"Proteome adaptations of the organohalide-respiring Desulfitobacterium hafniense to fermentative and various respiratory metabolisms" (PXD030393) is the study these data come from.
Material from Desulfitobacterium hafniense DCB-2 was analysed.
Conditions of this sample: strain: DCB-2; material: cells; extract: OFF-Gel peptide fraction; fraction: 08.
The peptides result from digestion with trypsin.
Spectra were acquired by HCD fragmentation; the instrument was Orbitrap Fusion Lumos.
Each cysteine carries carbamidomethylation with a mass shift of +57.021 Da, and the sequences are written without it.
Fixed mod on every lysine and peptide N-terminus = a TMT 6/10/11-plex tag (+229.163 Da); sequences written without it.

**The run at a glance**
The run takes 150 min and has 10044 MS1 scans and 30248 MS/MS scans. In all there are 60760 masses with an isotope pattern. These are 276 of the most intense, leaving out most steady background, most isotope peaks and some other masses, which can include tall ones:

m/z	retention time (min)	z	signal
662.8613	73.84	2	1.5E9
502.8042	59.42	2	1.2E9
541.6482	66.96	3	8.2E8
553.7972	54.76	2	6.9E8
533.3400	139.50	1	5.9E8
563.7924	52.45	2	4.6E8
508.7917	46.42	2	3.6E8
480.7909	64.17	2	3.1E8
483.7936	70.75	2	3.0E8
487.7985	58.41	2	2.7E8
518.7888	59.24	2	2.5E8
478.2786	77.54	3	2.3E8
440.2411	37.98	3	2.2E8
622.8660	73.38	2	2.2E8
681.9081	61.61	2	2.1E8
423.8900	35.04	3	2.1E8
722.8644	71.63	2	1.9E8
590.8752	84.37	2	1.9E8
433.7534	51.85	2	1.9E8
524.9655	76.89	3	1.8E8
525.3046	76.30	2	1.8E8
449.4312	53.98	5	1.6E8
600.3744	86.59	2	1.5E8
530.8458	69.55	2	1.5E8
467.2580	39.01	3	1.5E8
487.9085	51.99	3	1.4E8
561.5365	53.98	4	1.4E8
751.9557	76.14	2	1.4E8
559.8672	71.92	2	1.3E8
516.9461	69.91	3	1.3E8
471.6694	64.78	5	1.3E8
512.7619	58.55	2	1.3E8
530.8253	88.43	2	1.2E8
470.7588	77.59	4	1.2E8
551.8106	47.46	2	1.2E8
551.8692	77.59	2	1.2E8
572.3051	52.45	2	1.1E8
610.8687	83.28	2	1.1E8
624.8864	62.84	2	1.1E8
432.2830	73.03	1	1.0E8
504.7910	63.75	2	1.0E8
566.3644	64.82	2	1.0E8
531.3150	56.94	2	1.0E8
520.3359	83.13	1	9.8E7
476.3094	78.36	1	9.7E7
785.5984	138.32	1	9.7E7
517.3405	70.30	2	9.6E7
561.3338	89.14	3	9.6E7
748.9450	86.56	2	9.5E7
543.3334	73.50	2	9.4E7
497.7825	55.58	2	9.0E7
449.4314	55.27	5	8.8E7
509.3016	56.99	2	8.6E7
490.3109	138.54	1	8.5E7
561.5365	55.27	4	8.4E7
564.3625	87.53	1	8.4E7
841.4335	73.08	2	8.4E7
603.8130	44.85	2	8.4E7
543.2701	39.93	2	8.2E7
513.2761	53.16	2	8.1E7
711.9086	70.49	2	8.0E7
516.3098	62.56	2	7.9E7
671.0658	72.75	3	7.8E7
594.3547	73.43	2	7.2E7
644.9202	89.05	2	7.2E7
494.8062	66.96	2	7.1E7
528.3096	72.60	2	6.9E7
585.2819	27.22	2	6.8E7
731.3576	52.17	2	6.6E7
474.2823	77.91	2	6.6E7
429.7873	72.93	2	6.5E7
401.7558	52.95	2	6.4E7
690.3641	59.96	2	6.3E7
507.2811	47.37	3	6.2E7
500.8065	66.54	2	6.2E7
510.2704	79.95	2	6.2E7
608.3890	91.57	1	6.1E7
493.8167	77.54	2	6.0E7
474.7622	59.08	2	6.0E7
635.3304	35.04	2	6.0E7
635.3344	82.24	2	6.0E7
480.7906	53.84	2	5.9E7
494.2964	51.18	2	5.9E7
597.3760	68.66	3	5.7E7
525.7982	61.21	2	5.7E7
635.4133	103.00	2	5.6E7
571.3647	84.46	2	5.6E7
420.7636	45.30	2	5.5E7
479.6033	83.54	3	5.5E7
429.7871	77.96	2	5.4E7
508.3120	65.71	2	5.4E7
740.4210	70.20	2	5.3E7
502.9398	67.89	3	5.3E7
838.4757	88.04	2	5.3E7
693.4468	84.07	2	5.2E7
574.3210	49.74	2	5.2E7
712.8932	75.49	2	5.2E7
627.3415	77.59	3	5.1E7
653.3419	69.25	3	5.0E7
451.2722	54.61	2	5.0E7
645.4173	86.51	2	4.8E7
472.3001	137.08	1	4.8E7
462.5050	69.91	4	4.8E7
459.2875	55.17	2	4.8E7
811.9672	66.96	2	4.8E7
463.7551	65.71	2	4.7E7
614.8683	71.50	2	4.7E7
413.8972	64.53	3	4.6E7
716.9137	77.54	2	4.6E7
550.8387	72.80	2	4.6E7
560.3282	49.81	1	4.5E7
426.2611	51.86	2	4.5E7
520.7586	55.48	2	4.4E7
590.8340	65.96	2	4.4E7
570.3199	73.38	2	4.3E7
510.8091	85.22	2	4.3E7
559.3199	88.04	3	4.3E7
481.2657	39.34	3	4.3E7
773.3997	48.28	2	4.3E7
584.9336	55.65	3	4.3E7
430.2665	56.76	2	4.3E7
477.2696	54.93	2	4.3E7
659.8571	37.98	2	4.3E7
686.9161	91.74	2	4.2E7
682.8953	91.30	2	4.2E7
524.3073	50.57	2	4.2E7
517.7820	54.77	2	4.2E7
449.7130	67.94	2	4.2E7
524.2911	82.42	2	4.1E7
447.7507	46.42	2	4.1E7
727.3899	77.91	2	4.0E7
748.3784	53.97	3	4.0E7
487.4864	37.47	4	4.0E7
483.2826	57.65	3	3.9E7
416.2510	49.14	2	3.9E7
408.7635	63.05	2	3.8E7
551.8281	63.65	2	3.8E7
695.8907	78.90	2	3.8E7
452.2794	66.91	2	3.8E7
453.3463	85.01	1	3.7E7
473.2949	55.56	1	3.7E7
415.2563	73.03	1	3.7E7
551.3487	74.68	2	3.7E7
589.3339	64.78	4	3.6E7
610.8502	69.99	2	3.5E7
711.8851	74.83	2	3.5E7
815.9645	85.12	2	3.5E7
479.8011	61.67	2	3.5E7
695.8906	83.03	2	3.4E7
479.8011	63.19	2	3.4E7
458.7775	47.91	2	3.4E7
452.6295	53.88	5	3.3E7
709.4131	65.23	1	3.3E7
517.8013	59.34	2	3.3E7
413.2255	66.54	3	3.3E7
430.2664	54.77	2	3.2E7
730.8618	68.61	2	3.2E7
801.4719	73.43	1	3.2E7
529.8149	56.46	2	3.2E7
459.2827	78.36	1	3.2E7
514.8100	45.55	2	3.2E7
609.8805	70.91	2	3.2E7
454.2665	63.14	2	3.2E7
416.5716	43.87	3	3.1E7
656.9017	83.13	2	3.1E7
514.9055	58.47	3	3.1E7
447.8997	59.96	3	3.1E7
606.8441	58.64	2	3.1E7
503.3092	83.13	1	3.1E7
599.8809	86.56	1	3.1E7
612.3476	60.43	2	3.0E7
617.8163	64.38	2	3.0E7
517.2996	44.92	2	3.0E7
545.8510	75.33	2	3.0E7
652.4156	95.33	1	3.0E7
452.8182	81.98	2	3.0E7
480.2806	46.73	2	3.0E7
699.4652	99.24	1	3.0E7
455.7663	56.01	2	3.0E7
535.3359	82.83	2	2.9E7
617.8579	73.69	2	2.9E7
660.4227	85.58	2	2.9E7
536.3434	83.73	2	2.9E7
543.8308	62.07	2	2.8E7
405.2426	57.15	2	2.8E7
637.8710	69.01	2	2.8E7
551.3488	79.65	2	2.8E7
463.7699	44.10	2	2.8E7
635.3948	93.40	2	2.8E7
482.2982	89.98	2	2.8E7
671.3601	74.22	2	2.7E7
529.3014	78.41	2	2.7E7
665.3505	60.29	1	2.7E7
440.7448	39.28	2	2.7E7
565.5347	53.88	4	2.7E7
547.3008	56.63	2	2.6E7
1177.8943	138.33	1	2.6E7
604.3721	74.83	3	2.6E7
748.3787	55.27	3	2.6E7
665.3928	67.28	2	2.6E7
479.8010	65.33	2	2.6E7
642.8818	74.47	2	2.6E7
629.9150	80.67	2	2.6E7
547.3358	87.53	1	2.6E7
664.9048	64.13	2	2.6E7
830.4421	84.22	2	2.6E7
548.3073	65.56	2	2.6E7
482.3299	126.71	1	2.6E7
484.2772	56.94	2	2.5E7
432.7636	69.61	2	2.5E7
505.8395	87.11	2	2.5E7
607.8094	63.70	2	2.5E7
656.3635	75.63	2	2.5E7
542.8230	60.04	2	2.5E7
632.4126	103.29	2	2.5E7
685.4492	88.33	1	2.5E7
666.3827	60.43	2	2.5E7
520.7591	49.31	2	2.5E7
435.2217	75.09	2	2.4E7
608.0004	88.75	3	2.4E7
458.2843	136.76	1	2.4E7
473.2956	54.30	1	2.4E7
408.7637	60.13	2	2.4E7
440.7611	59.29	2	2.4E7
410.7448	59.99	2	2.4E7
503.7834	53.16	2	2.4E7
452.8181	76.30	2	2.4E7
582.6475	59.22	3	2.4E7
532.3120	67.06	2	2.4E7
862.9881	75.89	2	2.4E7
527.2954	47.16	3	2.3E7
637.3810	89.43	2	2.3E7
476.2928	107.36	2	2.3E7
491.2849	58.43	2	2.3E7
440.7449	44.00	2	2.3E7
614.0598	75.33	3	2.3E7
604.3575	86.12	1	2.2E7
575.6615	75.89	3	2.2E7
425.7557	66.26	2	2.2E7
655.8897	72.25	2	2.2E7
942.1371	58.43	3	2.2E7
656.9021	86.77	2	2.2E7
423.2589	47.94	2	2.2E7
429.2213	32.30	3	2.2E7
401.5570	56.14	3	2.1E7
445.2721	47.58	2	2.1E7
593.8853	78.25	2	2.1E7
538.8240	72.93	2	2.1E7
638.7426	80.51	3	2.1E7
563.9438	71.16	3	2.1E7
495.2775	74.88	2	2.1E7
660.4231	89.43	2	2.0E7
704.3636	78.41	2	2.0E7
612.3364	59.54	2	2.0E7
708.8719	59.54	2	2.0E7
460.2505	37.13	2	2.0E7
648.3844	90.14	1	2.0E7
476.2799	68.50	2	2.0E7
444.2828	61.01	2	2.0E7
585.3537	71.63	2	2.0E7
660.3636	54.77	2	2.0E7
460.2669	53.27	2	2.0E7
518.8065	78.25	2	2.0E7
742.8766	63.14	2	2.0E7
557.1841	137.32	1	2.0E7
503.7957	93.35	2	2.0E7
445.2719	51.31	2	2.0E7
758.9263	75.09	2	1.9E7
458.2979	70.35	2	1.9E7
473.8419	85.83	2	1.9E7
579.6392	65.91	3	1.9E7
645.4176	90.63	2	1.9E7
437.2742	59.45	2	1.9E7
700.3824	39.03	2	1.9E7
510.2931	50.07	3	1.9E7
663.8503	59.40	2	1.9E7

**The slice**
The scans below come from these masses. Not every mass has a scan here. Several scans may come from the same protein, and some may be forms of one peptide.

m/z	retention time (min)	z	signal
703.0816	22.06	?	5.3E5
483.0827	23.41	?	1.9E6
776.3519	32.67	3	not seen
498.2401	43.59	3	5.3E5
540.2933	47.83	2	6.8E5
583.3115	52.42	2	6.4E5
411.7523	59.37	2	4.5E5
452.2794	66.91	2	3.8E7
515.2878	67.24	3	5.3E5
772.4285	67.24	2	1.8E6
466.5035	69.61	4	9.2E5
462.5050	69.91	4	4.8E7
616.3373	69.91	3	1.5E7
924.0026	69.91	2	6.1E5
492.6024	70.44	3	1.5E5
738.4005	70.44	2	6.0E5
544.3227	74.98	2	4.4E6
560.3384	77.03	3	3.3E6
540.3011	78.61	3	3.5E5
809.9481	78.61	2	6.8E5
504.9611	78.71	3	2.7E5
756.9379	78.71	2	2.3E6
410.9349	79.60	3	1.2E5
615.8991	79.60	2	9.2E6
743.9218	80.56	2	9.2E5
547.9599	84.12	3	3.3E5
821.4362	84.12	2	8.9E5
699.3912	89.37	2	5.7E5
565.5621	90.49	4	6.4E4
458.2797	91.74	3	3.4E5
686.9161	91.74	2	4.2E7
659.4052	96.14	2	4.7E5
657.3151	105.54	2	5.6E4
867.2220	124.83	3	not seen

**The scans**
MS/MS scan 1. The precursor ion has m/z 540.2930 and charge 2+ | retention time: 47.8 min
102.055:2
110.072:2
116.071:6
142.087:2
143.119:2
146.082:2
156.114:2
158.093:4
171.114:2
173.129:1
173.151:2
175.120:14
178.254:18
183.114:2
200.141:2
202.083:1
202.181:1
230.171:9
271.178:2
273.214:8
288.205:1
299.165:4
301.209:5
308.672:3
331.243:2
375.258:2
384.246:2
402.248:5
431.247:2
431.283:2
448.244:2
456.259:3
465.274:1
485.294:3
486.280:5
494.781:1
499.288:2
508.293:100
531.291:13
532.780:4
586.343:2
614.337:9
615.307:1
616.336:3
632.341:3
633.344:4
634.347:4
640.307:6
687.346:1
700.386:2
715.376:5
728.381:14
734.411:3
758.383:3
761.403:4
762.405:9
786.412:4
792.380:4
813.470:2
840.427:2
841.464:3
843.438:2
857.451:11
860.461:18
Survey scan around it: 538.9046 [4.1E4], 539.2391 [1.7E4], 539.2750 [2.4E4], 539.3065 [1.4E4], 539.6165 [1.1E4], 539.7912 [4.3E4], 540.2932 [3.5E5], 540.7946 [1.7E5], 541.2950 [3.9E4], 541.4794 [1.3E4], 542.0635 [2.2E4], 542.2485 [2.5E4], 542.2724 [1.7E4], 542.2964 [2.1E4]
Suggested sequence: AM[Oxidation]TENLR (prob. 0.99)
Source protein: Methyl-accepting chemotaxis sensory transducer (Dhaf_2112, B8FS10)
Fragment ions: 102.055 (E immonium); 158.093 (y1-NH3+); 175.120 (y1+); 230.171 (whole tag); 271.178 (y2-NH3+); 273.214 (a1+); 288.205 (y2+); 301.209 (b1+); 384.246 (b2-CH4SO+); 402.248 (y3+); 448.244 (b2+); 485.294 (b3-CH4SO+); 508.293 (precursor-CH4SO++); 531.291 (y4+); 614.337 (b4-CH4SO+); 615.307 (y5-NH3+); 632.341 (y5+); 715.376 (y6-CH4SO+); 728.381 (b5-CH4SO+); 792.380 (b5+); 841.464 (b6-CH4SO+)

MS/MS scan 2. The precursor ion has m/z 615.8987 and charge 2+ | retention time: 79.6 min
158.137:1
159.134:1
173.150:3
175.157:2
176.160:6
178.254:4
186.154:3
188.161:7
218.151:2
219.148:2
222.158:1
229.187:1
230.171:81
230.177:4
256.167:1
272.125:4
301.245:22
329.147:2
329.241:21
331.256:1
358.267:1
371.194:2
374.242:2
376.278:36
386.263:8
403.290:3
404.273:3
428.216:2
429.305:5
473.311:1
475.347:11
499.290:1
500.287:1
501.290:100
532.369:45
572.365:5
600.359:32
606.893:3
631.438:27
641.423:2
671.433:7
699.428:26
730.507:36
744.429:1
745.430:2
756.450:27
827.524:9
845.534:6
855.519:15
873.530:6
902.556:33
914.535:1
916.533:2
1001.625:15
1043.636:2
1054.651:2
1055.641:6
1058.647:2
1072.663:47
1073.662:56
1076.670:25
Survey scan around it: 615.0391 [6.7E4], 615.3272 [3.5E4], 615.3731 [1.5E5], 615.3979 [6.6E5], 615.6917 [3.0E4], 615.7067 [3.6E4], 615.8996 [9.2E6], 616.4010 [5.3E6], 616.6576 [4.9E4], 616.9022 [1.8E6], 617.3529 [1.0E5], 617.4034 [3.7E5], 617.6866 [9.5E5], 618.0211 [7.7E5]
Suggested sequence: VGDVVGVK (prob. 0.99)
Source protein: Small ribosomal subunit protein uS4 (rpsD, B8G1Z3)
Fragment ions: 230.171 (whole tag); 256.167 (VVG internal); 272.125 (GDV internal); 301.245 (a1+); 329.241 (b1+); 358.267 (a2+); 371.194 (GDVV internal); 376.278 (y1+); 386.263 (b2+); 475.347 (y2+); 501.290 (b3+); 532.369 (y3+); 572.365 (a4+); 600.359 (b4+); 606.893 (precursor-H2O++); 631.438 (y4+); 671.433 (a5+); 699.428 (b5+); 730.507 (y5+); 756.450 (b6+); 827.524 (y6-H2O+); 845.534 (y6+); 855.519 (b7+); 902.556 (y7+)

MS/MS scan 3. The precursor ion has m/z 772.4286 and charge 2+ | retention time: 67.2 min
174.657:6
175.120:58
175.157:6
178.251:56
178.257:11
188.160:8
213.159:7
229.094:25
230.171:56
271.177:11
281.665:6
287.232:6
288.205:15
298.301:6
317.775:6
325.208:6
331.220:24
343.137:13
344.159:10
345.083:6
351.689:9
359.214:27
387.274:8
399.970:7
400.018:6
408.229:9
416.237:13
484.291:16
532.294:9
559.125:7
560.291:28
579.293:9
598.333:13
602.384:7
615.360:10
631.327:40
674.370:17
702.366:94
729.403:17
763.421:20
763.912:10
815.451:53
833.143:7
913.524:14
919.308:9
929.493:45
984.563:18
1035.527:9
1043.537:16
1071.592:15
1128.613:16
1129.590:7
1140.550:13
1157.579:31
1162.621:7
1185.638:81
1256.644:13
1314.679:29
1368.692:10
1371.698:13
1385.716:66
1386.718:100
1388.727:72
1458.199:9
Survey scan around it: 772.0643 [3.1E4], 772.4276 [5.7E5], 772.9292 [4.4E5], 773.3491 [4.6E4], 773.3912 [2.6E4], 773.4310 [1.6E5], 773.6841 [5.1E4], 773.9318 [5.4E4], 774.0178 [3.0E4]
Suggested sequence: EGGSAAINNNVLR (prob. 0.99)
Source protein: N-acetyltransferase (Dhaf_1571, B8FP96)
Fragment ions: 175.120 (y1+); 213.159 (VL internal); 229.094 (NN internal); 230.171 (whole tag); 271.177 (y2-NH3+); 288.205 (y2+); 331.220 (a1+); 343.137 (NNN internal); 359.214 (b1+); 387.274 (y3+); 416.237 (b2+); 484.291 (y4-NH3+); 532.294 (a4+); 560.291 (b4+); 598.333 (y5-NH3+); 615.360 (y5+); 631.327 (b5+); 674.370 (a6+); 702.366 (b6+); 729.403 (y6+); 763.421 (precursor-H2O++); 763.912 (precursor-NH3++); 815.451 (b7+); 913.524 (y8+); 929.493 (b8+); 984.563 (y9+); 1043.537 (b9+); 1071.592 (y10+); 1128.613 (y11+); 1129.590 (a10+); 1140.550 (b10-NH3+); 1157.579 (b10+); 1185.638 (y12+); 1256.644 (b11+)

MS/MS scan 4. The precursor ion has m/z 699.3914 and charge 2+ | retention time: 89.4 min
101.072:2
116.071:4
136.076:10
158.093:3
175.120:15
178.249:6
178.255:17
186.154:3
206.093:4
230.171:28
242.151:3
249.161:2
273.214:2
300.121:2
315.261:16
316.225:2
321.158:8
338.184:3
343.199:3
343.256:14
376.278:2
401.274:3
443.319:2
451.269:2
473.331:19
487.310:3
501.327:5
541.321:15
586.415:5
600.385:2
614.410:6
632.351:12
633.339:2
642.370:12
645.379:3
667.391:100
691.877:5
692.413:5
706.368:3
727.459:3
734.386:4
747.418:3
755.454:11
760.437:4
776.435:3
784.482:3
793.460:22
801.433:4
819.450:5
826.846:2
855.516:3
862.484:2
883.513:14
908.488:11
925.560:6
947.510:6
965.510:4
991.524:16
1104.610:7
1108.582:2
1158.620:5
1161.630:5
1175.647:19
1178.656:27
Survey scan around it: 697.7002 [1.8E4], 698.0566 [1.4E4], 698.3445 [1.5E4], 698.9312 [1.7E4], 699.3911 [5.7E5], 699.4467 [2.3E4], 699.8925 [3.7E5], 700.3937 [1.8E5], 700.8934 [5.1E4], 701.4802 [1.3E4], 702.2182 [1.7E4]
Suggested sequence: LM[Oxidation]DTLQLYR (prob. 0.99)
Source protein: Methyl-accepting chemotaxis sensory transducer (Dhaf_2112, B8FS10)
Fragment ions: 101.072 (Q immonium); 136.076 (Y immonium); 158.093 (y1-NH3+); 175.120 (y1+); 230.171 (whole tag); 315.261 (a1+); 321.158 (y2-NH3+); 338.184 (y2+); 343.199 (TLQ internal); 343.256 (b1+); 451.269 (y3+); 541.321 (b3-CH4SO+); 642.370 (b4-CH4SO+); 667.391 (precursor-CH4SO++); 692.413 (y5+); 706.368 (b4+); 755.454 (b5-CH4SO+); 776.435 (y6-NH3+); 793.460 (y6+); 819.450 (b5+); 883.513 (b6-CH4SO+); 908.488 (y7+); 947.510 (b6+); 991.524 (y8-CH4SO+)

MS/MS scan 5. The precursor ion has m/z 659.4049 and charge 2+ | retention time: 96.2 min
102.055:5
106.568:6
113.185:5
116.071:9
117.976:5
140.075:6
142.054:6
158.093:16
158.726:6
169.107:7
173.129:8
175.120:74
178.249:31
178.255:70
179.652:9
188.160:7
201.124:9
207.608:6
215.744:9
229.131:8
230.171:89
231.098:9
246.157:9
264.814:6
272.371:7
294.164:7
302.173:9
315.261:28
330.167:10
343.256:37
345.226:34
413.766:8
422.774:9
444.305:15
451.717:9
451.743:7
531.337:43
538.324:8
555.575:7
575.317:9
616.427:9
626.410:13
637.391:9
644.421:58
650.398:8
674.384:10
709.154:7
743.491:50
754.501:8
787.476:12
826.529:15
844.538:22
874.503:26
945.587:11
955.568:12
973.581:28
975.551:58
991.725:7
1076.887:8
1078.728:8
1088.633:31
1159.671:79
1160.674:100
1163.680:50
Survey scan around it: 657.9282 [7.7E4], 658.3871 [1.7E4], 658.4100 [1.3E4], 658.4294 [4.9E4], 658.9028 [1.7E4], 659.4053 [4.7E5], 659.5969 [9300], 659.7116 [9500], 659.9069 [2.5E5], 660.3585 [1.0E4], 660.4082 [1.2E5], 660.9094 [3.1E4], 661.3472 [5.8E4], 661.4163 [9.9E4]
Suggested sequence: LTSIVTEVAR (prob. 0.99)
Source protein: S-adenosylmethionine decarboxylase proenzyme (speD, B8G177)
Fragment ions: 102.055 (E immonium); 158.093 (y1-NH3+); 173.129 (SI-CO internal); 175.120 (y1+); 201.124 (SI internal); 229.131 (y2-NH3+); 230.171 (whole tag); 231.098 (TE internal); 246.157 (y2+); 302.173 (TSI internal); 315.261 (a1+); 330.167 (VTE internal); 343.256 (b1+); 345.226 (y3+); 444.305 (b2+); 531.337 (b3+); 575.317 (y5+); 616.427 (a4+); 626.410 (b4-H2O+); 644.421 (b4+); 650.398 (precursor-H2O++); 674.384 (y6+); 743.491 (b5+); 787.476 (y7+); 826.529 (b6-H2O+); 844.538 (b6+); 874.503 (y8+); 945.587 (a7+); 955.568 (b7-H2O+); 973.581 (b7+); 975.551 (y9+)

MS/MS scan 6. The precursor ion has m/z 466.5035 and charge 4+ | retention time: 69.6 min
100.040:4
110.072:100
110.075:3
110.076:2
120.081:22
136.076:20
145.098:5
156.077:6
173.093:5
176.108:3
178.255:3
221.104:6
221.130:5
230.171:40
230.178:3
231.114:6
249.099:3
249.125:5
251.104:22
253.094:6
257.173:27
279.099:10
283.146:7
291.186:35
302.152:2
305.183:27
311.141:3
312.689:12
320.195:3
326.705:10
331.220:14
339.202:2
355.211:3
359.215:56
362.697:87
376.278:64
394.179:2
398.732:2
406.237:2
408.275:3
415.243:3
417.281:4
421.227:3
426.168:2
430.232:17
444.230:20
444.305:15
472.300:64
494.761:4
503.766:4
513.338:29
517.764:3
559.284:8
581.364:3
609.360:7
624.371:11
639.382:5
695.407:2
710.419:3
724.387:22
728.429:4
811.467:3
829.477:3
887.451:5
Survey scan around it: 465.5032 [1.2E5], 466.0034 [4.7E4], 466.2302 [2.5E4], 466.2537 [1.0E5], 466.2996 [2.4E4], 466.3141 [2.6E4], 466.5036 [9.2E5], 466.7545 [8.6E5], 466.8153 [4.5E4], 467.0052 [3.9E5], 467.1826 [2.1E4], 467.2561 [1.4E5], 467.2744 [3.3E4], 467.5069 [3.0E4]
Suggested sequence: unassigned

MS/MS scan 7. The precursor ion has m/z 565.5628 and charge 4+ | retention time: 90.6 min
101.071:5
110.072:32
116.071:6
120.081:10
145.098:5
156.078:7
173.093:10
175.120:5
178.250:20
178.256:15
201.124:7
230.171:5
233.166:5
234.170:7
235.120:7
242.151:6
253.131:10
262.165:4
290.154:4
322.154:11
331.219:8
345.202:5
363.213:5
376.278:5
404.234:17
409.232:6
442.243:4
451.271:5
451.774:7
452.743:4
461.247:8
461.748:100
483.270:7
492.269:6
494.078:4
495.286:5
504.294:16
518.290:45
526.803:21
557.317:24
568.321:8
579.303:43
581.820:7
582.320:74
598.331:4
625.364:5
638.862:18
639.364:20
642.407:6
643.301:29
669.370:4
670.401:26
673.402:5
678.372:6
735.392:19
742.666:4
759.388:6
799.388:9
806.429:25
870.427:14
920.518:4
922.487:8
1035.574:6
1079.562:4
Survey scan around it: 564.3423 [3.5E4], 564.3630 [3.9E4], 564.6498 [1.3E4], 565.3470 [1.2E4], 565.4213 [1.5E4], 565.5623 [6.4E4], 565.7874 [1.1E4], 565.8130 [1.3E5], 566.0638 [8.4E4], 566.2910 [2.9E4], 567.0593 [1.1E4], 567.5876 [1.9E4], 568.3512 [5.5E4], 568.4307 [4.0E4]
Suggested sequence: TPELHDIQLLAGVSM[Oxidation]RPH (prob. 0.99)
Source protein: Probable butyrate:acetyl-CoA coenzyme A-transferase (Dhaf_4529, B8FWN2)
Fragment ions: 101.071 (Q immonium); 110.072 (H immonium); 156.078 (y1+); 230.171 (whole tag); 235.120 (y2-H2O+); 242.151 (IQ internal); 253.131 (y2+); 290.154 (y5-CH4SO++); 322.154 (y5++); 331.219 (b1+); 404.234 (b5++); 409.232 (y3+); 452.743 (b6-H2O++); 461.748 (b6++); 492.269 (y4-CH4SO+); 518.290 (b7++); 557.317 (b3+); 579.303 (y5-CH4SO+); 582.320 (b8++); 638.862 (b9++); 639.364 (b9++ iso1); 642.407 (a4+); 643.301 (y5+); 669.370 (y12++); 670.401 (b4+); 678.372 (y6-CH4SO+); 735.392 (y7-CH4SO+); 799.388 (y7+); 806.429 (y8-CH4SO+); 870.427 (y8+); 922.487 (b6+); 1035.574 (b7+); 1079.562 (y10-NH3+)

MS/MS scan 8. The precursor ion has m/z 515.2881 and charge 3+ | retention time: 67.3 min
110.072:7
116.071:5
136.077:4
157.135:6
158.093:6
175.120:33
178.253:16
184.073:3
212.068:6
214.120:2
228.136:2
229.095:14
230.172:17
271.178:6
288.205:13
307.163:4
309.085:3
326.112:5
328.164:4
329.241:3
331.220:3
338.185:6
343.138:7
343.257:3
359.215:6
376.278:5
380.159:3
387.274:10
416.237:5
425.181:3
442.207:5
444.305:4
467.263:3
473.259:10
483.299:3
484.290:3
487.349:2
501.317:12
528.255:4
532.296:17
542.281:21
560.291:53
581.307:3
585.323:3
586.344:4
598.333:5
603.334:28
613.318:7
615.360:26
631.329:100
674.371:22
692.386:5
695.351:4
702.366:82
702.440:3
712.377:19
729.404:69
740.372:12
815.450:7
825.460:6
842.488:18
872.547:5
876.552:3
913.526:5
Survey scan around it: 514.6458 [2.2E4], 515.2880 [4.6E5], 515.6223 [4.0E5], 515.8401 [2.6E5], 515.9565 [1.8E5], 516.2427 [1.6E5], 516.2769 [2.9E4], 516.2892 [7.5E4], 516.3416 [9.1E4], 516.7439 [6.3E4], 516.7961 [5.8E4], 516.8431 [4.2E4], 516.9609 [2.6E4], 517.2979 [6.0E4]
Same neutral mass as scan 3, in a different charge state and at about the same time. Shared peaks include that scan's b6+, b7+, y1+, y2+, y3+, y5+, y6+ and y8+.
Suggested sequence: EGGSAAINNNVLR (prob. 0.99)
Source protein: N-acetyltransferase (Dhaf_1571, B8FP96)
Fragment ions: 158.093 (y1-NH3+); 175.120 (y1+); 214.120 (NV internal); 228.136 (IN internal); 229.095 (NN internal); 230.172 (whole tag); 271.178 (y2-NH3+); 288.205 (y2+); 328.164 (NNV internal); 331.220 (a1+); 343.138 (NNN internal); 359.215 (b1+); 387.274 (y3+); 416.237 (b2+); 442.207 (NNNV internal); 473.259 (b3+); 484.290 (y4-NH3+); 501.317 (y4+); 532.296 (a4+); 542.281 (b4-H2O+); 560.291 (b4+); 598.333 (y5-NH3+); 603.334 (a5+); 613.318 (b5-H2O+); 615.360 (y5+); 631.329 (b5+); 674.371 (a6+); 702.366 (b6+); 712.377 (y6-NH3+); 729.404 (y6+); 815.450 (b7+); 825.460 (y7-NH3+); 842.488 (y7+); 913.526 (y8+)

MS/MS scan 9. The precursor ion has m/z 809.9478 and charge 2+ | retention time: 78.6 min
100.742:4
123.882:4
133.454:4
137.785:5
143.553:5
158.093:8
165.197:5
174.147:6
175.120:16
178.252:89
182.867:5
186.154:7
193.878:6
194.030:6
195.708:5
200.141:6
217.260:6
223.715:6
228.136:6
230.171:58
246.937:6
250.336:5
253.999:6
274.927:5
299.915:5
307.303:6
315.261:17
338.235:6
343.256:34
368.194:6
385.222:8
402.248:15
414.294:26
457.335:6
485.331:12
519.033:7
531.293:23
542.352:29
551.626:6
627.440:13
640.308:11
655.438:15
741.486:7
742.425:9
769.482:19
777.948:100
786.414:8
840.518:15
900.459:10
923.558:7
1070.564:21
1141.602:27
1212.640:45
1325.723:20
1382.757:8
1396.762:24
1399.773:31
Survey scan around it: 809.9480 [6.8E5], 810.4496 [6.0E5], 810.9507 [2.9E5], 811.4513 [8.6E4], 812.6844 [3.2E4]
Against scan 1, this peptide measures about 539.31 Da heavier. The peaks in common include scan 1's y1+, y3+ and y4+. Shifted by that mass: that scan's b1+ to 840.518 (b7+ here).
Suggested sequence: LAAGINAM[Oxidation]TENLR (prob. 0.99)
Source protein: Methyl-accepting chemotaxis sensory transducer (Dhaf_2112, B8FS10)
Fragment ions: 158.093 (y1-NH3+); 175.120 (y1+); 230.171 (whole tag); 315.261 (a1+); 343.256 (b1+); 385.222 (y3-NH3+); 402.248 (y3+); 414.294 (b2+); 457.335 (a3+); 485.331 (b3+); 531.293 (y4+); 542.352 (b4+); 627.440 (a5+); 655.438 (b5+); 741.486 (a6+); 769.482 (b6+); 777.948 (precursor-CH4SO++); 786.414 (y7-CH4SO+); 840.518 (b7+); 900.459 (y8-CH4SO+); 923.558 (b8-CH4SO+); 1070.564 (y10-CH4SO+); 1141.602 (y11-CH4SO+); 1212.640 (y12-CH4SO+)

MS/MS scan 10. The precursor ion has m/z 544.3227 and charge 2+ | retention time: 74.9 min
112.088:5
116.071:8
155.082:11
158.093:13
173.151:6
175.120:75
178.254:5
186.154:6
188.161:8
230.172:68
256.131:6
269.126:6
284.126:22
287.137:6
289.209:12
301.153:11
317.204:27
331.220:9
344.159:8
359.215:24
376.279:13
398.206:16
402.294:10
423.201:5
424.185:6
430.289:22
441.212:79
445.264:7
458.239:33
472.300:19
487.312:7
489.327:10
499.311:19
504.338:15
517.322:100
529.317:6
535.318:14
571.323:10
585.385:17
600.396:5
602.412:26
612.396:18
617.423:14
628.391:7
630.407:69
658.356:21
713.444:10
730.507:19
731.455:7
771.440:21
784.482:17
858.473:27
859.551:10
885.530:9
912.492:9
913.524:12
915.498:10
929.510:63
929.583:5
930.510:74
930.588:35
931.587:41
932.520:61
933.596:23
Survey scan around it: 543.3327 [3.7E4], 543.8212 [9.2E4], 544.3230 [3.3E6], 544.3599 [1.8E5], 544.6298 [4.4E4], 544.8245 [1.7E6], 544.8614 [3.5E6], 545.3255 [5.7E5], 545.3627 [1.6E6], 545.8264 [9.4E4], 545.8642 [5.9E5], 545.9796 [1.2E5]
Suggested sequence: SLSLPGER (prob. 0.99)
Source protein: Aminotransferase (Dhaf_2311, B8FTA8)
Fragment ions: 112.088 (R-NH3 immonium); 155.082 (PG internal); 158.093 (y1-NH3+); 175.120 (y1+); 230.172 (whole tag); 284.126 (PGE internal); 287.137 (y2-NH3+); 289.209 (a1+); 317.204 (b1+); 344.159 (y3-NH3+); 402.294 (a2+); 430.289 (b2+); 441.212 (y4-NH3+); 458.239 (y4+); 489.327 (a3+); 499.311 (b3-H2O+); 517.322 (b3+); 535.318 (precursor-H2O++); 571.323 (y5+); 602.412 (a4+); 612.396 (b4-H2O+); 630.407 (b4+); 658.356 (y6+); 771.440 (y7+); 784.482 (b6+); 885.530 (a7+); 913.524 (b7+)

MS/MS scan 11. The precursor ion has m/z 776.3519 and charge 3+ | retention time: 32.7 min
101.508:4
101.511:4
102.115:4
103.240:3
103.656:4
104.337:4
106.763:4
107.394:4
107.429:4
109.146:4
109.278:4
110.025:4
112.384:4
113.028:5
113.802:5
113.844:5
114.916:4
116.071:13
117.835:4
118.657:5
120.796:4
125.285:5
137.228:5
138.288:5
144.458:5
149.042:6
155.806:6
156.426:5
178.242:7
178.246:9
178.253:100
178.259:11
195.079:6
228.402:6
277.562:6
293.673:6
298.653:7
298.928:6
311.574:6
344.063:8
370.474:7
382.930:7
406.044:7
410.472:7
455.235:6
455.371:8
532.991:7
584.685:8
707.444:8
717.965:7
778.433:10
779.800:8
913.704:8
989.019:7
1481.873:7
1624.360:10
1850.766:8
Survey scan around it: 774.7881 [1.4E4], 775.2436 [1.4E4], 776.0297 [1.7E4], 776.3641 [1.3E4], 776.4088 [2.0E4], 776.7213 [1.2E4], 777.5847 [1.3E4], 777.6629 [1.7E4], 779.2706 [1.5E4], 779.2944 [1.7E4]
Suggested sequence: no peptide assigned

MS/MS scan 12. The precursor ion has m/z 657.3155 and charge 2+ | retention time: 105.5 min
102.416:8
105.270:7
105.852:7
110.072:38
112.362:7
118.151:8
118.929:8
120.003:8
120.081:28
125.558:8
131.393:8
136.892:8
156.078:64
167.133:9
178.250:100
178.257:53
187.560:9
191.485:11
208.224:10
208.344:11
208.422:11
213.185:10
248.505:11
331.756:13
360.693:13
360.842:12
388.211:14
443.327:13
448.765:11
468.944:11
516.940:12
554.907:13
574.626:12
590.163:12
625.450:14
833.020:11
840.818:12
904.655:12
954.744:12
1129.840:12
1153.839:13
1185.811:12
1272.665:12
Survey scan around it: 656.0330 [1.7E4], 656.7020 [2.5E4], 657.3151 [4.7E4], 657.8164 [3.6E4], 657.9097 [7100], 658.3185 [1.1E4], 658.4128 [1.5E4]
Suggested sequence: unassigned

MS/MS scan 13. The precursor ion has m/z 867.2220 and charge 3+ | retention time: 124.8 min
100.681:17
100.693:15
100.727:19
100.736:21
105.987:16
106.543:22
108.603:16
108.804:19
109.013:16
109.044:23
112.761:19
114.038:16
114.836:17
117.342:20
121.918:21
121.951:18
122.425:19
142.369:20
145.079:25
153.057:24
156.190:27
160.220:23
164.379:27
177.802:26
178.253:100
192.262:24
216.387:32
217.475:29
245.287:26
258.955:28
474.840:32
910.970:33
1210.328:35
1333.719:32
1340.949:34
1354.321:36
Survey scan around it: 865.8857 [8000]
Suggested sequence: unassigned

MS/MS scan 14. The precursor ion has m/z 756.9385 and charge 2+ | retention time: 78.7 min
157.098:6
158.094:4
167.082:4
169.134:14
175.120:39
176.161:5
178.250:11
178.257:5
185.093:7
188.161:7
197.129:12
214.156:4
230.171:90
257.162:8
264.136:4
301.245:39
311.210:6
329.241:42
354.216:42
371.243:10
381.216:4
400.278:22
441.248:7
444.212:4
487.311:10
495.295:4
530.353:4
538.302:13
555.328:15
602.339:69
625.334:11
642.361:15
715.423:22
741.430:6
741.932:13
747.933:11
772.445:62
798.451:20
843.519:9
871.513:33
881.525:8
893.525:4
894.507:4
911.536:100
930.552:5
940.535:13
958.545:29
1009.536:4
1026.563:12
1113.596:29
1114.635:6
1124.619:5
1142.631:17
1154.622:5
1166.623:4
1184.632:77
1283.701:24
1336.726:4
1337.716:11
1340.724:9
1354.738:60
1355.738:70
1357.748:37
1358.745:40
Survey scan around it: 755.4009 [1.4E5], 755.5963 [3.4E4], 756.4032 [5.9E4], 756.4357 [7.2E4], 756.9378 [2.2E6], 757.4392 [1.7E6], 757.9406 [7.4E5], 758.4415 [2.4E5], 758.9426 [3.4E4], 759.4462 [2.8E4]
Suggested sequence: VASDLGVSPSPVR (prob. 0.99)
Source protein: Transcriptional regulator, GntR family (Dhaf_2044, B8FRU3)
Fragment ions: 157.098 (GV internal); 158.094 (y1-NH3+); 167.082 (SP-H2O internal); 169.134 (PV-CO internal); 175.120 (y1+); 185.093 (SP internal); 197.129 (PV internal); 230.171 (whole tag); 257.162 (y2-NH3+); 301.245 (a1+); 329.241 (b1+); 354.216 (y3-NH3+); 371.243 (y3+); 381.216 (PSPV internal); 400.278 (b2+); 441.248 (y4-NH3+); 487.311 (b3+); 538.302 (y5-NH3+); 555.328 (y5+); 602.339 (b4+); 625.334 (y6-NH3+); 642.361 (y6+); 715.423 (b5+); 741.430 (y7+); 747.933 (precursor-H2O++); 772.445 (b6+); 798.451 (y8+); 843.519 (a7+); 871.513 (b7+); 893.525 (y9-H2O+); 894.507 (y9-NH3+); 911.536 (y9+); 930.552 (a8+); 940.535 (b8-H2O+); 958.545 (b8+); 1009.536 (y10-NH3+); 1026.563 (y10+); 1113.596 (y11+); 1114.635 (a10+); 1124.619 (b10-H2O+); 1142.631 (b10+); 1166.623 (y12-H2O+); 1184.632 (y12+)

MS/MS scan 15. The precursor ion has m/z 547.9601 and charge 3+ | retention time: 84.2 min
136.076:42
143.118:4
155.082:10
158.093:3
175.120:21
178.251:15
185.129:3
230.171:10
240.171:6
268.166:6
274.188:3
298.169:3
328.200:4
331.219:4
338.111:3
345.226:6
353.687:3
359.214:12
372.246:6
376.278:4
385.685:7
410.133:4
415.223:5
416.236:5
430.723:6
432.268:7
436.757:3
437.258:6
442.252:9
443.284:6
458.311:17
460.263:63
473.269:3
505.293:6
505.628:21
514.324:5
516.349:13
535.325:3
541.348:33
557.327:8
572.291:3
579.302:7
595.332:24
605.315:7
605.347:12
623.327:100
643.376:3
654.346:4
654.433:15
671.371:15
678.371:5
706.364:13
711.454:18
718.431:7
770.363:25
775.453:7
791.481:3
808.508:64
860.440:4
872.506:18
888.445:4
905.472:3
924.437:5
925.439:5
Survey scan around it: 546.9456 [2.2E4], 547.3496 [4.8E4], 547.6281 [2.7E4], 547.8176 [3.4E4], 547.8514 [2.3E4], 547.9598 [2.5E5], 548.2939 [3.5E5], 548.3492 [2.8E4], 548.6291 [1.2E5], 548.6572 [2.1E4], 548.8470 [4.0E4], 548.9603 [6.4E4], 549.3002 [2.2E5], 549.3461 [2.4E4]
Suggested sequence: ETYM[Oxidation]PGIM[Oxidation]LAVR (prob. 0.99)
Source protein: 4-hydroxy-tetrahydrodipicolinate reductase (dapB, B8FQZ3)
Fragment ions: 136.076 (Y immonium); 155.082 (PG internal); 158.093 (y1-NH3+); 175.120 (y1+); 185.129 (LA internal); 230.171 (whole tag); 268.166 (PGI internal); 274.188 (y2+); 328.200 (y3-NH3+); 331.219 (a1+); 345.226 (y3+); 359.214 (b1+); 432.268 (a2+); 436.757 (y8++); 442.252 (b2-H2O+); 458.311 (y4+); 460.263 (b2+); 541.348 (y5-CH4SO+); 595.332 (a3+); 605.315 (b3-H2O+); 605.347 (y5+); 623.327 (b3+); 654.433 (y6-CH4SO+); 706.364 (b4-CH4SO+); 711.454 (y7-CH4SO+); 718.431 (y6+); 770.363 (b4+); 775.453 (y7+); 808.508 (y8-CH4SO+); 860.440 (b6-CH4SO+); 872.506 (y8+); 924.437 (b6+); 925.439 (b6+ iso1)

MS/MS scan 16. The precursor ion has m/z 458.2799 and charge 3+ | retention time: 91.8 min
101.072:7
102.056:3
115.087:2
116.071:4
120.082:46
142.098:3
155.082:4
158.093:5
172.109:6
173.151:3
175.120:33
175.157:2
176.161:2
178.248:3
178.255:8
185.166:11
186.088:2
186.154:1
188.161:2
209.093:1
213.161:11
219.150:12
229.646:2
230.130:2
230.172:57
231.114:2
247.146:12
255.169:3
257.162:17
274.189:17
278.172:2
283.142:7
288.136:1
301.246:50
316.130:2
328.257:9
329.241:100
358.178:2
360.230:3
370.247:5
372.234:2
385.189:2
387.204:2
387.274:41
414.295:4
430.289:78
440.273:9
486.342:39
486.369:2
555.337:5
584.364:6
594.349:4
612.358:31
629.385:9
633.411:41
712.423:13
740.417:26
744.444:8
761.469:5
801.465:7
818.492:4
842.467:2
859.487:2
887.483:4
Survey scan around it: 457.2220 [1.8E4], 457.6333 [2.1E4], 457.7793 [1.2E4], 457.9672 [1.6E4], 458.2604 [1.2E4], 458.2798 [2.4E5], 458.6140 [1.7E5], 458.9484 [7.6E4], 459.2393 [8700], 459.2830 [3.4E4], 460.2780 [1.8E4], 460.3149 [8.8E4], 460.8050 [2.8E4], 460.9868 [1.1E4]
Suggested sequence: VEPGQFVIVR (prob. 0.99)
Source protein: Oxidoreductase FAD/NAD(P)-binding domain protein (Dhaf_3502, B8FQ59)
Fragment ions: 101.072 (Q immonium); 102.056 (E immonium); 120.082 (F immonium); 155.082 (PG internal); 158.093 (y1-NH3+); 175.120 (y1+); 185.166 (VI-CO internal); 186.088 (GQ internal); 213.161 (VI internal); 219.150 (FV-CO internal); 230.172 (whole tag); 247.146 (FV internal); 257.162 (y2-NH3+); 274.189 (y2+); 283.142 (PGQ internal); 301.246 (a1+); 329.241 (b1+); 360.230 (FVI internal); 370.247 (y3-NH3+); 387.274 (y3+); 430.289 (a2+); 440.273 (b2-H2O+); 486.342 (y4+); 555.337 (b3+); 584.364 (a4+); 594.349 (b4-H2O+); 612.358 (b4+); 633.411 (y5+); 712.423 (a5+); 740.417 (b5+); 744.444 (y6-NH3+); 761.469 (y6+); 801.465 (y7-NH3+); 818.492 (y7+); 859.487 (a6+); 887.483 (b6+)

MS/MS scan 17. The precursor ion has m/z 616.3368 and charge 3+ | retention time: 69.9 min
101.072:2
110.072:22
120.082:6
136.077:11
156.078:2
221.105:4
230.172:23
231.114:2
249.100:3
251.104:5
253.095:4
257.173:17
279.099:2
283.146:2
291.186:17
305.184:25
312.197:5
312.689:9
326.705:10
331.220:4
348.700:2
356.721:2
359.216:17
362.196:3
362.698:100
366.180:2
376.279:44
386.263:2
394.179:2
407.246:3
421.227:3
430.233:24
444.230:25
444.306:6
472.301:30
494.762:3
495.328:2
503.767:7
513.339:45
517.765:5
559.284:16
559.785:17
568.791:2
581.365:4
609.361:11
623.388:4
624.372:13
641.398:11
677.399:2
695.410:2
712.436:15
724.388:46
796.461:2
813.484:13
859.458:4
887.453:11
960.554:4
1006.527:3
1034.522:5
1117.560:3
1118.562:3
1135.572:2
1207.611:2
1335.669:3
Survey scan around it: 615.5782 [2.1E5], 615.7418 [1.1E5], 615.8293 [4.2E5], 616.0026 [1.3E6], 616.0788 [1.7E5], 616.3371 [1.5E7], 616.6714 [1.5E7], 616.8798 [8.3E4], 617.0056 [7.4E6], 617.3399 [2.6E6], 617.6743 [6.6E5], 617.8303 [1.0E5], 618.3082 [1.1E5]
Suggested sequence: ELHDYFTAQHK (prob. 0.99)
Source protein: C_GCAxxG_C_C family protein (Dhaf_1199, B8G142)
Fragment ions: 101.072 (Q immonium); 110.072 (H immonium); 120.082 (F immonium); 136.077 (Y immonium); 230.172 (whole tag); 251.104 (DY-CO internal); 253.095 (HD internal); 257.173 (y2++); 279.099 (DY internal); 305.184 (b3++); 312.689 (y3-NH3++); 331.220 (a1+); 356.721 (y4++); 359.216 (b1+); 362.698 (b4++); 366.180 (LHD internal); 376.279 (y1+); 407.246 (y5++); 444.230 (b5++); 444.306 (a2+); 472.301 (b2+); 495.328 (y2-H2O+); 513.339 (y2+); 517.765 (b6++); 559.284 (b7-H2O++); 559.785 (b7-H2O++ iso1); 581.365 (a3+); 609.361 (b3+); 623.388 (y3-H2O+); 624.372 (y3-NH3+); 641.398 (y3+); 695.410 (y4-NH3+); 712.436 (y4+); 724.388 (b4+); 796.461 (y5-NH3+); 813.484 (y5+); 859.458 (a5+); 887.453 (b5+); 960.554 (y6+); 1006.527 (a6+); 1034.522 (b6+); 1117.560 (b7-H2O+); 1118.562 (b7-H2O+ iso1); 1135.572 (b7+)

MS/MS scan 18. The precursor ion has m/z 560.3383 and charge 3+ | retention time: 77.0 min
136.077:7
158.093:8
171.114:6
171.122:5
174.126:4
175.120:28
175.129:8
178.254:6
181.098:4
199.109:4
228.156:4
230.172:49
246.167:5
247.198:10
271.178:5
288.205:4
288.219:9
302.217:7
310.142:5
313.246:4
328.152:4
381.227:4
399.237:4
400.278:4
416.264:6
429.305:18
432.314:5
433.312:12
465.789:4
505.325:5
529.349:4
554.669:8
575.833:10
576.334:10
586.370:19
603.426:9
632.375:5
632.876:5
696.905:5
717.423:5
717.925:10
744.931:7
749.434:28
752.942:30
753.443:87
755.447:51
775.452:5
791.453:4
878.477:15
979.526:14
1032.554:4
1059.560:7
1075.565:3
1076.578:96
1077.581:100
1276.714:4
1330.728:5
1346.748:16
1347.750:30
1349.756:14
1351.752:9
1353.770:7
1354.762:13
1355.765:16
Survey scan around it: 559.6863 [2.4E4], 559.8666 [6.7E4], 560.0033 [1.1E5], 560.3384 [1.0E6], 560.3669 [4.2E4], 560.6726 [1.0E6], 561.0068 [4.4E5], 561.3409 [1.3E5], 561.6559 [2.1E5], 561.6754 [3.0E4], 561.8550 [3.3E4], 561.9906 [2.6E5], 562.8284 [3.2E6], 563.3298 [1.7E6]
Suggested sequence: KP[Oxidation]TEYGIQLR (prob. 0.90)
Source protein: Small ribosomal subunit protein uS4 (rpsD, B8G1Z3)
Fragment ions: 136.077 (Y immonium); 158.093 (y1-NH3+); 175.120 (y1+); 230.172 (whole tag); 271.178 (y2-NH3+); 288.205 (y2+); 399.237 (y3-NH3+); 416.264 (y3+); 465.789 (b4++); 529.349 (y4+); 575.833 (b6++); 576.334 (b6++ iso1); 586.370 (y5+); 632.375 (b7++); 632.876 (b7++ iso1); 749.434 (y6+); 752.942 (b9++); 878.477 (y7+); 979.526 (y8+)

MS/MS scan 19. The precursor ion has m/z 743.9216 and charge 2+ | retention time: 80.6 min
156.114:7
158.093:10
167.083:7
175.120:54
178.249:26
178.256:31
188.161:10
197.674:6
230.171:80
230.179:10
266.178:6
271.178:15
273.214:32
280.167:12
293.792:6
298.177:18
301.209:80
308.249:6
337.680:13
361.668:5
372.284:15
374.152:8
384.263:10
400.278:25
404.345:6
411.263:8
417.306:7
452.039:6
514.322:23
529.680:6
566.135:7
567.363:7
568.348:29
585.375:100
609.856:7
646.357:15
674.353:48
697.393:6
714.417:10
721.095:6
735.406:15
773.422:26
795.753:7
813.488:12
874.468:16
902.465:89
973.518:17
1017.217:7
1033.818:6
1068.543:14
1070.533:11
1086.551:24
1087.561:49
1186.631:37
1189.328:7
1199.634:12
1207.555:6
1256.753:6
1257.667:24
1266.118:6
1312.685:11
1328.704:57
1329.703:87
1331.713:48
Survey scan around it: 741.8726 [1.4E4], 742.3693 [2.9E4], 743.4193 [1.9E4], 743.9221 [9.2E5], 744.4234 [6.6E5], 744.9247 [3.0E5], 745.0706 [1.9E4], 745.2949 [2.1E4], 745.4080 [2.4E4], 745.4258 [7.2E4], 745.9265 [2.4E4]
Suggested sequence: AVNCVEPSLIR (prob. 0.99)
Source protein: Metal-dependent carboxypeptidase (Dhaf_2889, B8FXJ3)
Fragment ions: 158.093 (y1-NH3+); 175.120 (y1+); 230.171 (whole tag); 271.178 (y2-NH3+); 273.214 (a1+); 280.167 (PSL-H2O internal); 298.177 (PSL internal); 301.209 (b1+); 372.284 (a2+); 374.152 (VNC internal); 384.263 (y3-NH3+); 400.278 (b2+); 411.263 (PSLI internal); 514.322 (b3+); 567.363 (y5-H2O+); 568.348 (y5-NH3+); 585.375 (y5+); 646.357 (a4+); 674.353 (b4+); 697.393 (y6-NH3+); 714.417 (y6+); 735.406 (precursor-NH3++); 773.422 (b5+); 813.488 (y7+); 874.468 (a6+); 902.465 (b6+); 973.518 (y8+); 1068.543 (b8-H2O+); 1070.533 (y9-NH3+); 1086.551 (b8+); 1087.561 (y9+); 1186.631 (y10+); 1199.634 (b9+)

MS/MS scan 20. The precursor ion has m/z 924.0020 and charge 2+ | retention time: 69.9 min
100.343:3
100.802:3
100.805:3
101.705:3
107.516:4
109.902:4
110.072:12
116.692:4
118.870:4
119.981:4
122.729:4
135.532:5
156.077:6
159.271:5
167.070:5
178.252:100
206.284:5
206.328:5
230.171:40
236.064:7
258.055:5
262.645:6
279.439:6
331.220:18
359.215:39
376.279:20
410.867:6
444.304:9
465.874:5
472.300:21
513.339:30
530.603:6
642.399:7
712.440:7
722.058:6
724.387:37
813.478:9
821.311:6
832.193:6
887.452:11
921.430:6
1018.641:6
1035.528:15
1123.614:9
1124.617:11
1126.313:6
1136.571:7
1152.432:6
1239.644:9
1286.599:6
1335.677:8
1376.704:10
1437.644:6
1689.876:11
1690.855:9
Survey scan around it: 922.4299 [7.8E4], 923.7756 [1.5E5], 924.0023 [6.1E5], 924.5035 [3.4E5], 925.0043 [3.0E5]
Same neutral mass as scan 17, in a different charge state and at about the same time. The peaks in common include that scan's b1+, b2+, b4+, b5+, y1+, y2+, y4+ and y5+.
Suggested sequence: ELHDYFTAQHK (prob. 0.99)
Source protein: C_GCAxxG_C_C family protein (Dhaf_1199, B8G142)
Fragment ions: 110.072 (H immonium); 230.171 (whole tag); 331.220 (a1+); 359.215 (b1+); 376.279 (y1+); 444.304 (a2+); 472.300 (b2+); 513.339 (y2+); 712.440 (y4+); 724.387 (b4+); 813.478 (y5+); 887.452 (b5+); 1123.614 (y7+); 1124.617 (y7+ iso1)

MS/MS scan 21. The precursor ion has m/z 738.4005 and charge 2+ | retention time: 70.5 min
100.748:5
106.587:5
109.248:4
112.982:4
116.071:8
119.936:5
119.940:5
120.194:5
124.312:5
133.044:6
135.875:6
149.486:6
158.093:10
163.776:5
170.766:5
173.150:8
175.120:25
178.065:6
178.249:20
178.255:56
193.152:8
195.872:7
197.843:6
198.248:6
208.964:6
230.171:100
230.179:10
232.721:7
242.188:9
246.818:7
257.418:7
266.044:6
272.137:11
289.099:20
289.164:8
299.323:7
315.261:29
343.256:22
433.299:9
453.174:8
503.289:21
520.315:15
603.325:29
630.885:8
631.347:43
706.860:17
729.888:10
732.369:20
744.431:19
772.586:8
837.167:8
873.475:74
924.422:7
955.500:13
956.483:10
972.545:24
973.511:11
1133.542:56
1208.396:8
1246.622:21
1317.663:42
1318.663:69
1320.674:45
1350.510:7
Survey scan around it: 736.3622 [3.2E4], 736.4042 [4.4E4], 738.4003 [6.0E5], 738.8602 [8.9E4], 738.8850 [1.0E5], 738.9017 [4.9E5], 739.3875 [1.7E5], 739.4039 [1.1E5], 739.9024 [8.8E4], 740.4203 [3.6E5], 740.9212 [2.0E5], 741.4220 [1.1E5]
Suggested sequence: ICQIEVQSNR (prob. 0.99)
Source protein: Isochorismatase hydrolase (Dhaf_2040, B8FRT9)
Fragment ions: 133.044 (C(cam) immonium); 158.093 (y1-NH3+); 175.120 (y1+); 230.171 (whole tag); 272.137 (y2-NH3+); 289.099 (CQ internal); 289.164 (y2+); 315.261 (a1+); 343.256 (b1+); 503.289 (b2+); 603.325 (y5+); 631.347 (b3+); 729.888 (precursor-NH3++); 732.369 (y6+); 744.431 (b4+); 873.475 (b5+); 956.483 (y8-NH3+); 972.545 (b6+); 973.511 (y8+); 1133.542 (y9+)

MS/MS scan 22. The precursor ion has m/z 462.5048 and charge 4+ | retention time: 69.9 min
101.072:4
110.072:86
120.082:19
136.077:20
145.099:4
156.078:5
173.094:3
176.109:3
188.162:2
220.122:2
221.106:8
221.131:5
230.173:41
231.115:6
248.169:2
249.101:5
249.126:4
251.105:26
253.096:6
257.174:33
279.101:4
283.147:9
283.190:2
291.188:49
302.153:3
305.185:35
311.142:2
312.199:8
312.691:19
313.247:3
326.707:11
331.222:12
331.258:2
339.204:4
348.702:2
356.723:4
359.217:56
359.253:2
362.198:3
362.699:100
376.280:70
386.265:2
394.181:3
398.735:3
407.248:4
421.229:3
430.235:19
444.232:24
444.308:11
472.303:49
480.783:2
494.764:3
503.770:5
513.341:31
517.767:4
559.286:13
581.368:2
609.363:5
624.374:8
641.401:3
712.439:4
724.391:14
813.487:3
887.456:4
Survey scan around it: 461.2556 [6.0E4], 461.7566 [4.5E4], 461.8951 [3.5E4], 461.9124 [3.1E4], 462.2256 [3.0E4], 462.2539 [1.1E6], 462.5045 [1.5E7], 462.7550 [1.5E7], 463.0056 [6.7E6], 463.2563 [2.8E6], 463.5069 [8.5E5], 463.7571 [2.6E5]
Same neutral mass as scan 20, at another charge and at about the same time. Shared peaks include scan 20's b1+, b2+, b4+, b5+, y1+, y2+, y4+ and y5+.
Suggested sequence: ELHDYFTAQHK (prob. 0.99)
Source protein: C_GCAxxG_C_C family protein (Dhaf_1199, B8G142)
Fragment ions: 101.072 (Q immonium); 110.072 (H immonium); 120.082 (F immonium); 136.077 (Y immonium); 145.099 (TA-CO internal); 173.094 (TA internal); 221.131 (FT-CO internal); 230.173 (whole tag); 231.115 (FT-H2O internal); 249.126 (FT internal); 251.105 (DY-CO internal); 253.096 (HD internal); 257.174 (y2++); 279.101 (DY internal); 283.147 (YF-CO internal); 305.185 (b3++); 311.142 (YF internal); 312.691 (y3-NH3++); 331.222 (a1+); 356.723 (y4++); 359.217 (b1+); 359.253 (y1-NH3+); 362.699 (b4++); 376.280 (y1+); 398.735 (y5-NH3++); 407.248 (y5++); 444.232 (b5++); 444.308 (a2+); 472.303 (b2+); 480.783 (y6++); 513.341 (y2+); 517.767 (b6++); 559.286 (b7-H2O++); 581.368 (a3+); 609.363 (b3+); 624.374 (y3-NH3+); 641.401 (y3+); 712.439 (y4+); 724.391 (b4+); 813.487 (y5+); 887.456 (b5+)

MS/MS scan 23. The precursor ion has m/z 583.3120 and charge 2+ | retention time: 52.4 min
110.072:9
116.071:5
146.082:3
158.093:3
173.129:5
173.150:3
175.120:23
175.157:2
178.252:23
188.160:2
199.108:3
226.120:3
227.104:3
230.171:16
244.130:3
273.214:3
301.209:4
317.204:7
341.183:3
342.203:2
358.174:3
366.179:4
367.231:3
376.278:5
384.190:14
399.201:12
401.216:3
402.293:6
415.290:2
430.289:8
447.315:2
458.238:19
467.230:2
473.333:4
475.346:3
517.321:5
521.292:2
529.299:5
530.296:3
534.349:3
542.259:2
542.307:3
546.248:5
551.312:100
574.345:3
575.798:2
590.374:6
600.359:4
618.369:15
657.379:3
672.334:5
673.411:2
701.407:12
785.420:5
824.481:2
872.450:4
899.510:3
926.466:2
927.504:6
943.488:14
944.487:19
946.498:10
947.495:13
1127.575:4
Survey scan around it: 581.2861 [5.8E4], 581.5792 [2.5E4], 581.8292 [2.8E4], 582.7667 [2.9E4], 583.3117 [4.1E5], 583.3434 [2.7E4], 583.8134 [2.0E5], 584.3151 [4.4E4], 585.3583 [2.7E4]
Suggested sequence: SLSTM[Oxidation]PER (prob. 0.98)
Source protein: Plasmid stabilization system (Dhaf_2329, B8FTC6)
Fragment ions: 158.093 (y1-NH3+); 175.120 (y1+); 230.171 (whole tag); 317.204 (b1+); 384.190 (y3-NH3+); 401.216 (y3+); 402.293 (a2+); 430.289 (b2+); 517.321 (b3+); 551.312 (precursor-CH4SO++); 590.374 (a4+); 600.359 (b4-H2O+); 618.369 (b4+); 672.334 (y6-CH4SO+); 701.407 (b5-CH4SO+); 785.420 (y7-CH4SO+); 927.504 (b7-CH4SO+)

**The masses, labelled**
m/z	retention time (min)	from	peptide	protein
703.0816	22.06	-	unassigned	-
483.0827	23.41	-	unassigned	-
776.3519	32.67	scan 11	unassigned	-
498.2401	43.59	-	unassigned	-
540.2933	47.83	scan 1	AM[Oxidation]TENLR	Methyl-accepting chemotaxis sensory transducer (B8FS10)
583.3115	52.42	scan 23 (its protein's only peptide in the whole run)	SLSTM[Oxidation]PER	Plasmid stabilization system (B8FTC6) (rests on one peptide)
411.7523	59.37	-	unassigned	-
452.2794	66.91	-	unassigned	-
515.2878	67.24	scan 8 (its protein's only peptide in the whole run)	EGGSAAINNNVLR	N-acetyltransferase (B8FP96) (rests on one peptide)
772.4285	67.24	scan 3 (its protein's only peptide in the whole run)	EGGSAAINNNVLR	N-acetyltransferase (B8FP96) (rests on one peptide)
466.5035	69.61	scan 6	unassigned	-
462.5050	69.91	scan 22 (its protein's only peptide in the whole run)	ELHDYFTAQHK	C_GCAxxG_C_C family protein (B8G142) (rests on one peptide)
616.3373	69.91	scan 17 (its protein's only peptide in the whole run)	ELHDYFTAQHK	C_GCAxxG_C_C family protein (B8G142) (rests on one peptide)
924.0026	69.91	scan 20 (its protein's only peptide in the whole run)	ELHDYFTAQHK	C_GCAxxG_C_C family protein (B8G142) (rests on one peptide)
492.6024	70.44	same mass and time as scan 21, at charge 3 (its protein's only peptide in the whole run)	ICQIEVQSNR	Isochorismatase hydrolase (B8FRT9) (rests on one peptide)
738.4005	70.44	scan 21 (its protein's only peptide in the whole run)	ICQIEVQSNR	Isochorismatase hydrolase (B8FRT9) (rests on one peptide)
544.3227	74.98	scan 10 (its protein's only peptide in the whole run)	SLSLPGER	Aminotransferase (B8FTA8) (rests on one peptide)
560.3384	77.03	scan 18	KP[Oxidation]TEYGIQLR	rpsD
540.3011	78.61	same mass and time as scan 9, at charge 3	LAAGINAM[Oxidation]TENLR	Methyl-accepting chemotaxis sensory transducer (B8FS10)
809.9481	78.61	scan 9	LAAGINAM[Oxidation]TENLR	Methyl-accepting chemotaxis sensory transducer (B8FS10)
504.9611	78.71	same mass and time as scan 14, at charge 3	VASDLGVSPSPVR	Transcriptional regulator, GntR family (B8FRU3)
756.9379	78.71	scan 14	VASDLGVSPSPVR	Transcriptional regulator, GntR family (B8FRU3)
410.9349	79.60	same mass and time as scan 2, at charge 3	VGDVVGVK	rpsD
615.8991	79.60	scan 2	VGDVVGVK	rpsD
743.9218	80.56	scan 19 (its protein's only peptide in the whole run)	AVNCVEPSLIR	Metal-dependent carboxypeptidase (B8FXJ3) (rests on one peptide)
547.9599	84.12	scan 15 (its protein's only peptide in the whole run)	ETYM[Oxidation]PGIM[Oxidation]LAVR	dapB (rests on one peptide)
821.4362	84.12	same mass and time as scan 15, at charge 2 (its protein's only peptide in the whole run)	ETYM[Oxidation]PGIM[Oxidation]LAVR	dapB (rests on one peptide)
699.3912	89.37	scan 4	LM[Oxidation]DTLQLYR	Methyl-accepting chemotaxis sensory transducer (B8FS10)
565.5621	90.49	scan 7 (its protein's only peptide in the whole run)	TPELHDIQLLAGVSM[Oxidation]RPH	Probable butyrate:acetyl-CoA coenzyme A-transferase (B8FWN2) (rests on one peptide)
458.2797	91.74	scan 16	VEPGQFVIVR	Oxidoreductase FAD/NAD(P)-binding domain protein (B8FQ59)
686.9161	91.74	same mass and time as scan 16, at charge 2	VEPGQFVIVR	Oxidoreductase FAD/NAD(P)-binding domain protein (B8FQ59)
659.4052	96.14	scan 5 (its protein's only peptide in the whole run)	LTSIVTEVAR	speD (rests on one peptide)
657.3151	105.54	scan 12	unassigned	-
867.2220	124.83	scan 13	unassigned	-

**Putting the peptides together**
- Scans 1, 4 and 9: 3 peptides of Methyl-accepting chemotaxis sensory transducer (Dhaf_2112, B8FS10). These scans cover residues 119-127 and 250-262 of its 571 residues.
- Scans 2 and 18: 2 peptides of Small ribosomal subunit protein uS4 (rpsD, B8G1Z3). These scans cover residues 50-59 and 142-149 of its 208 residues.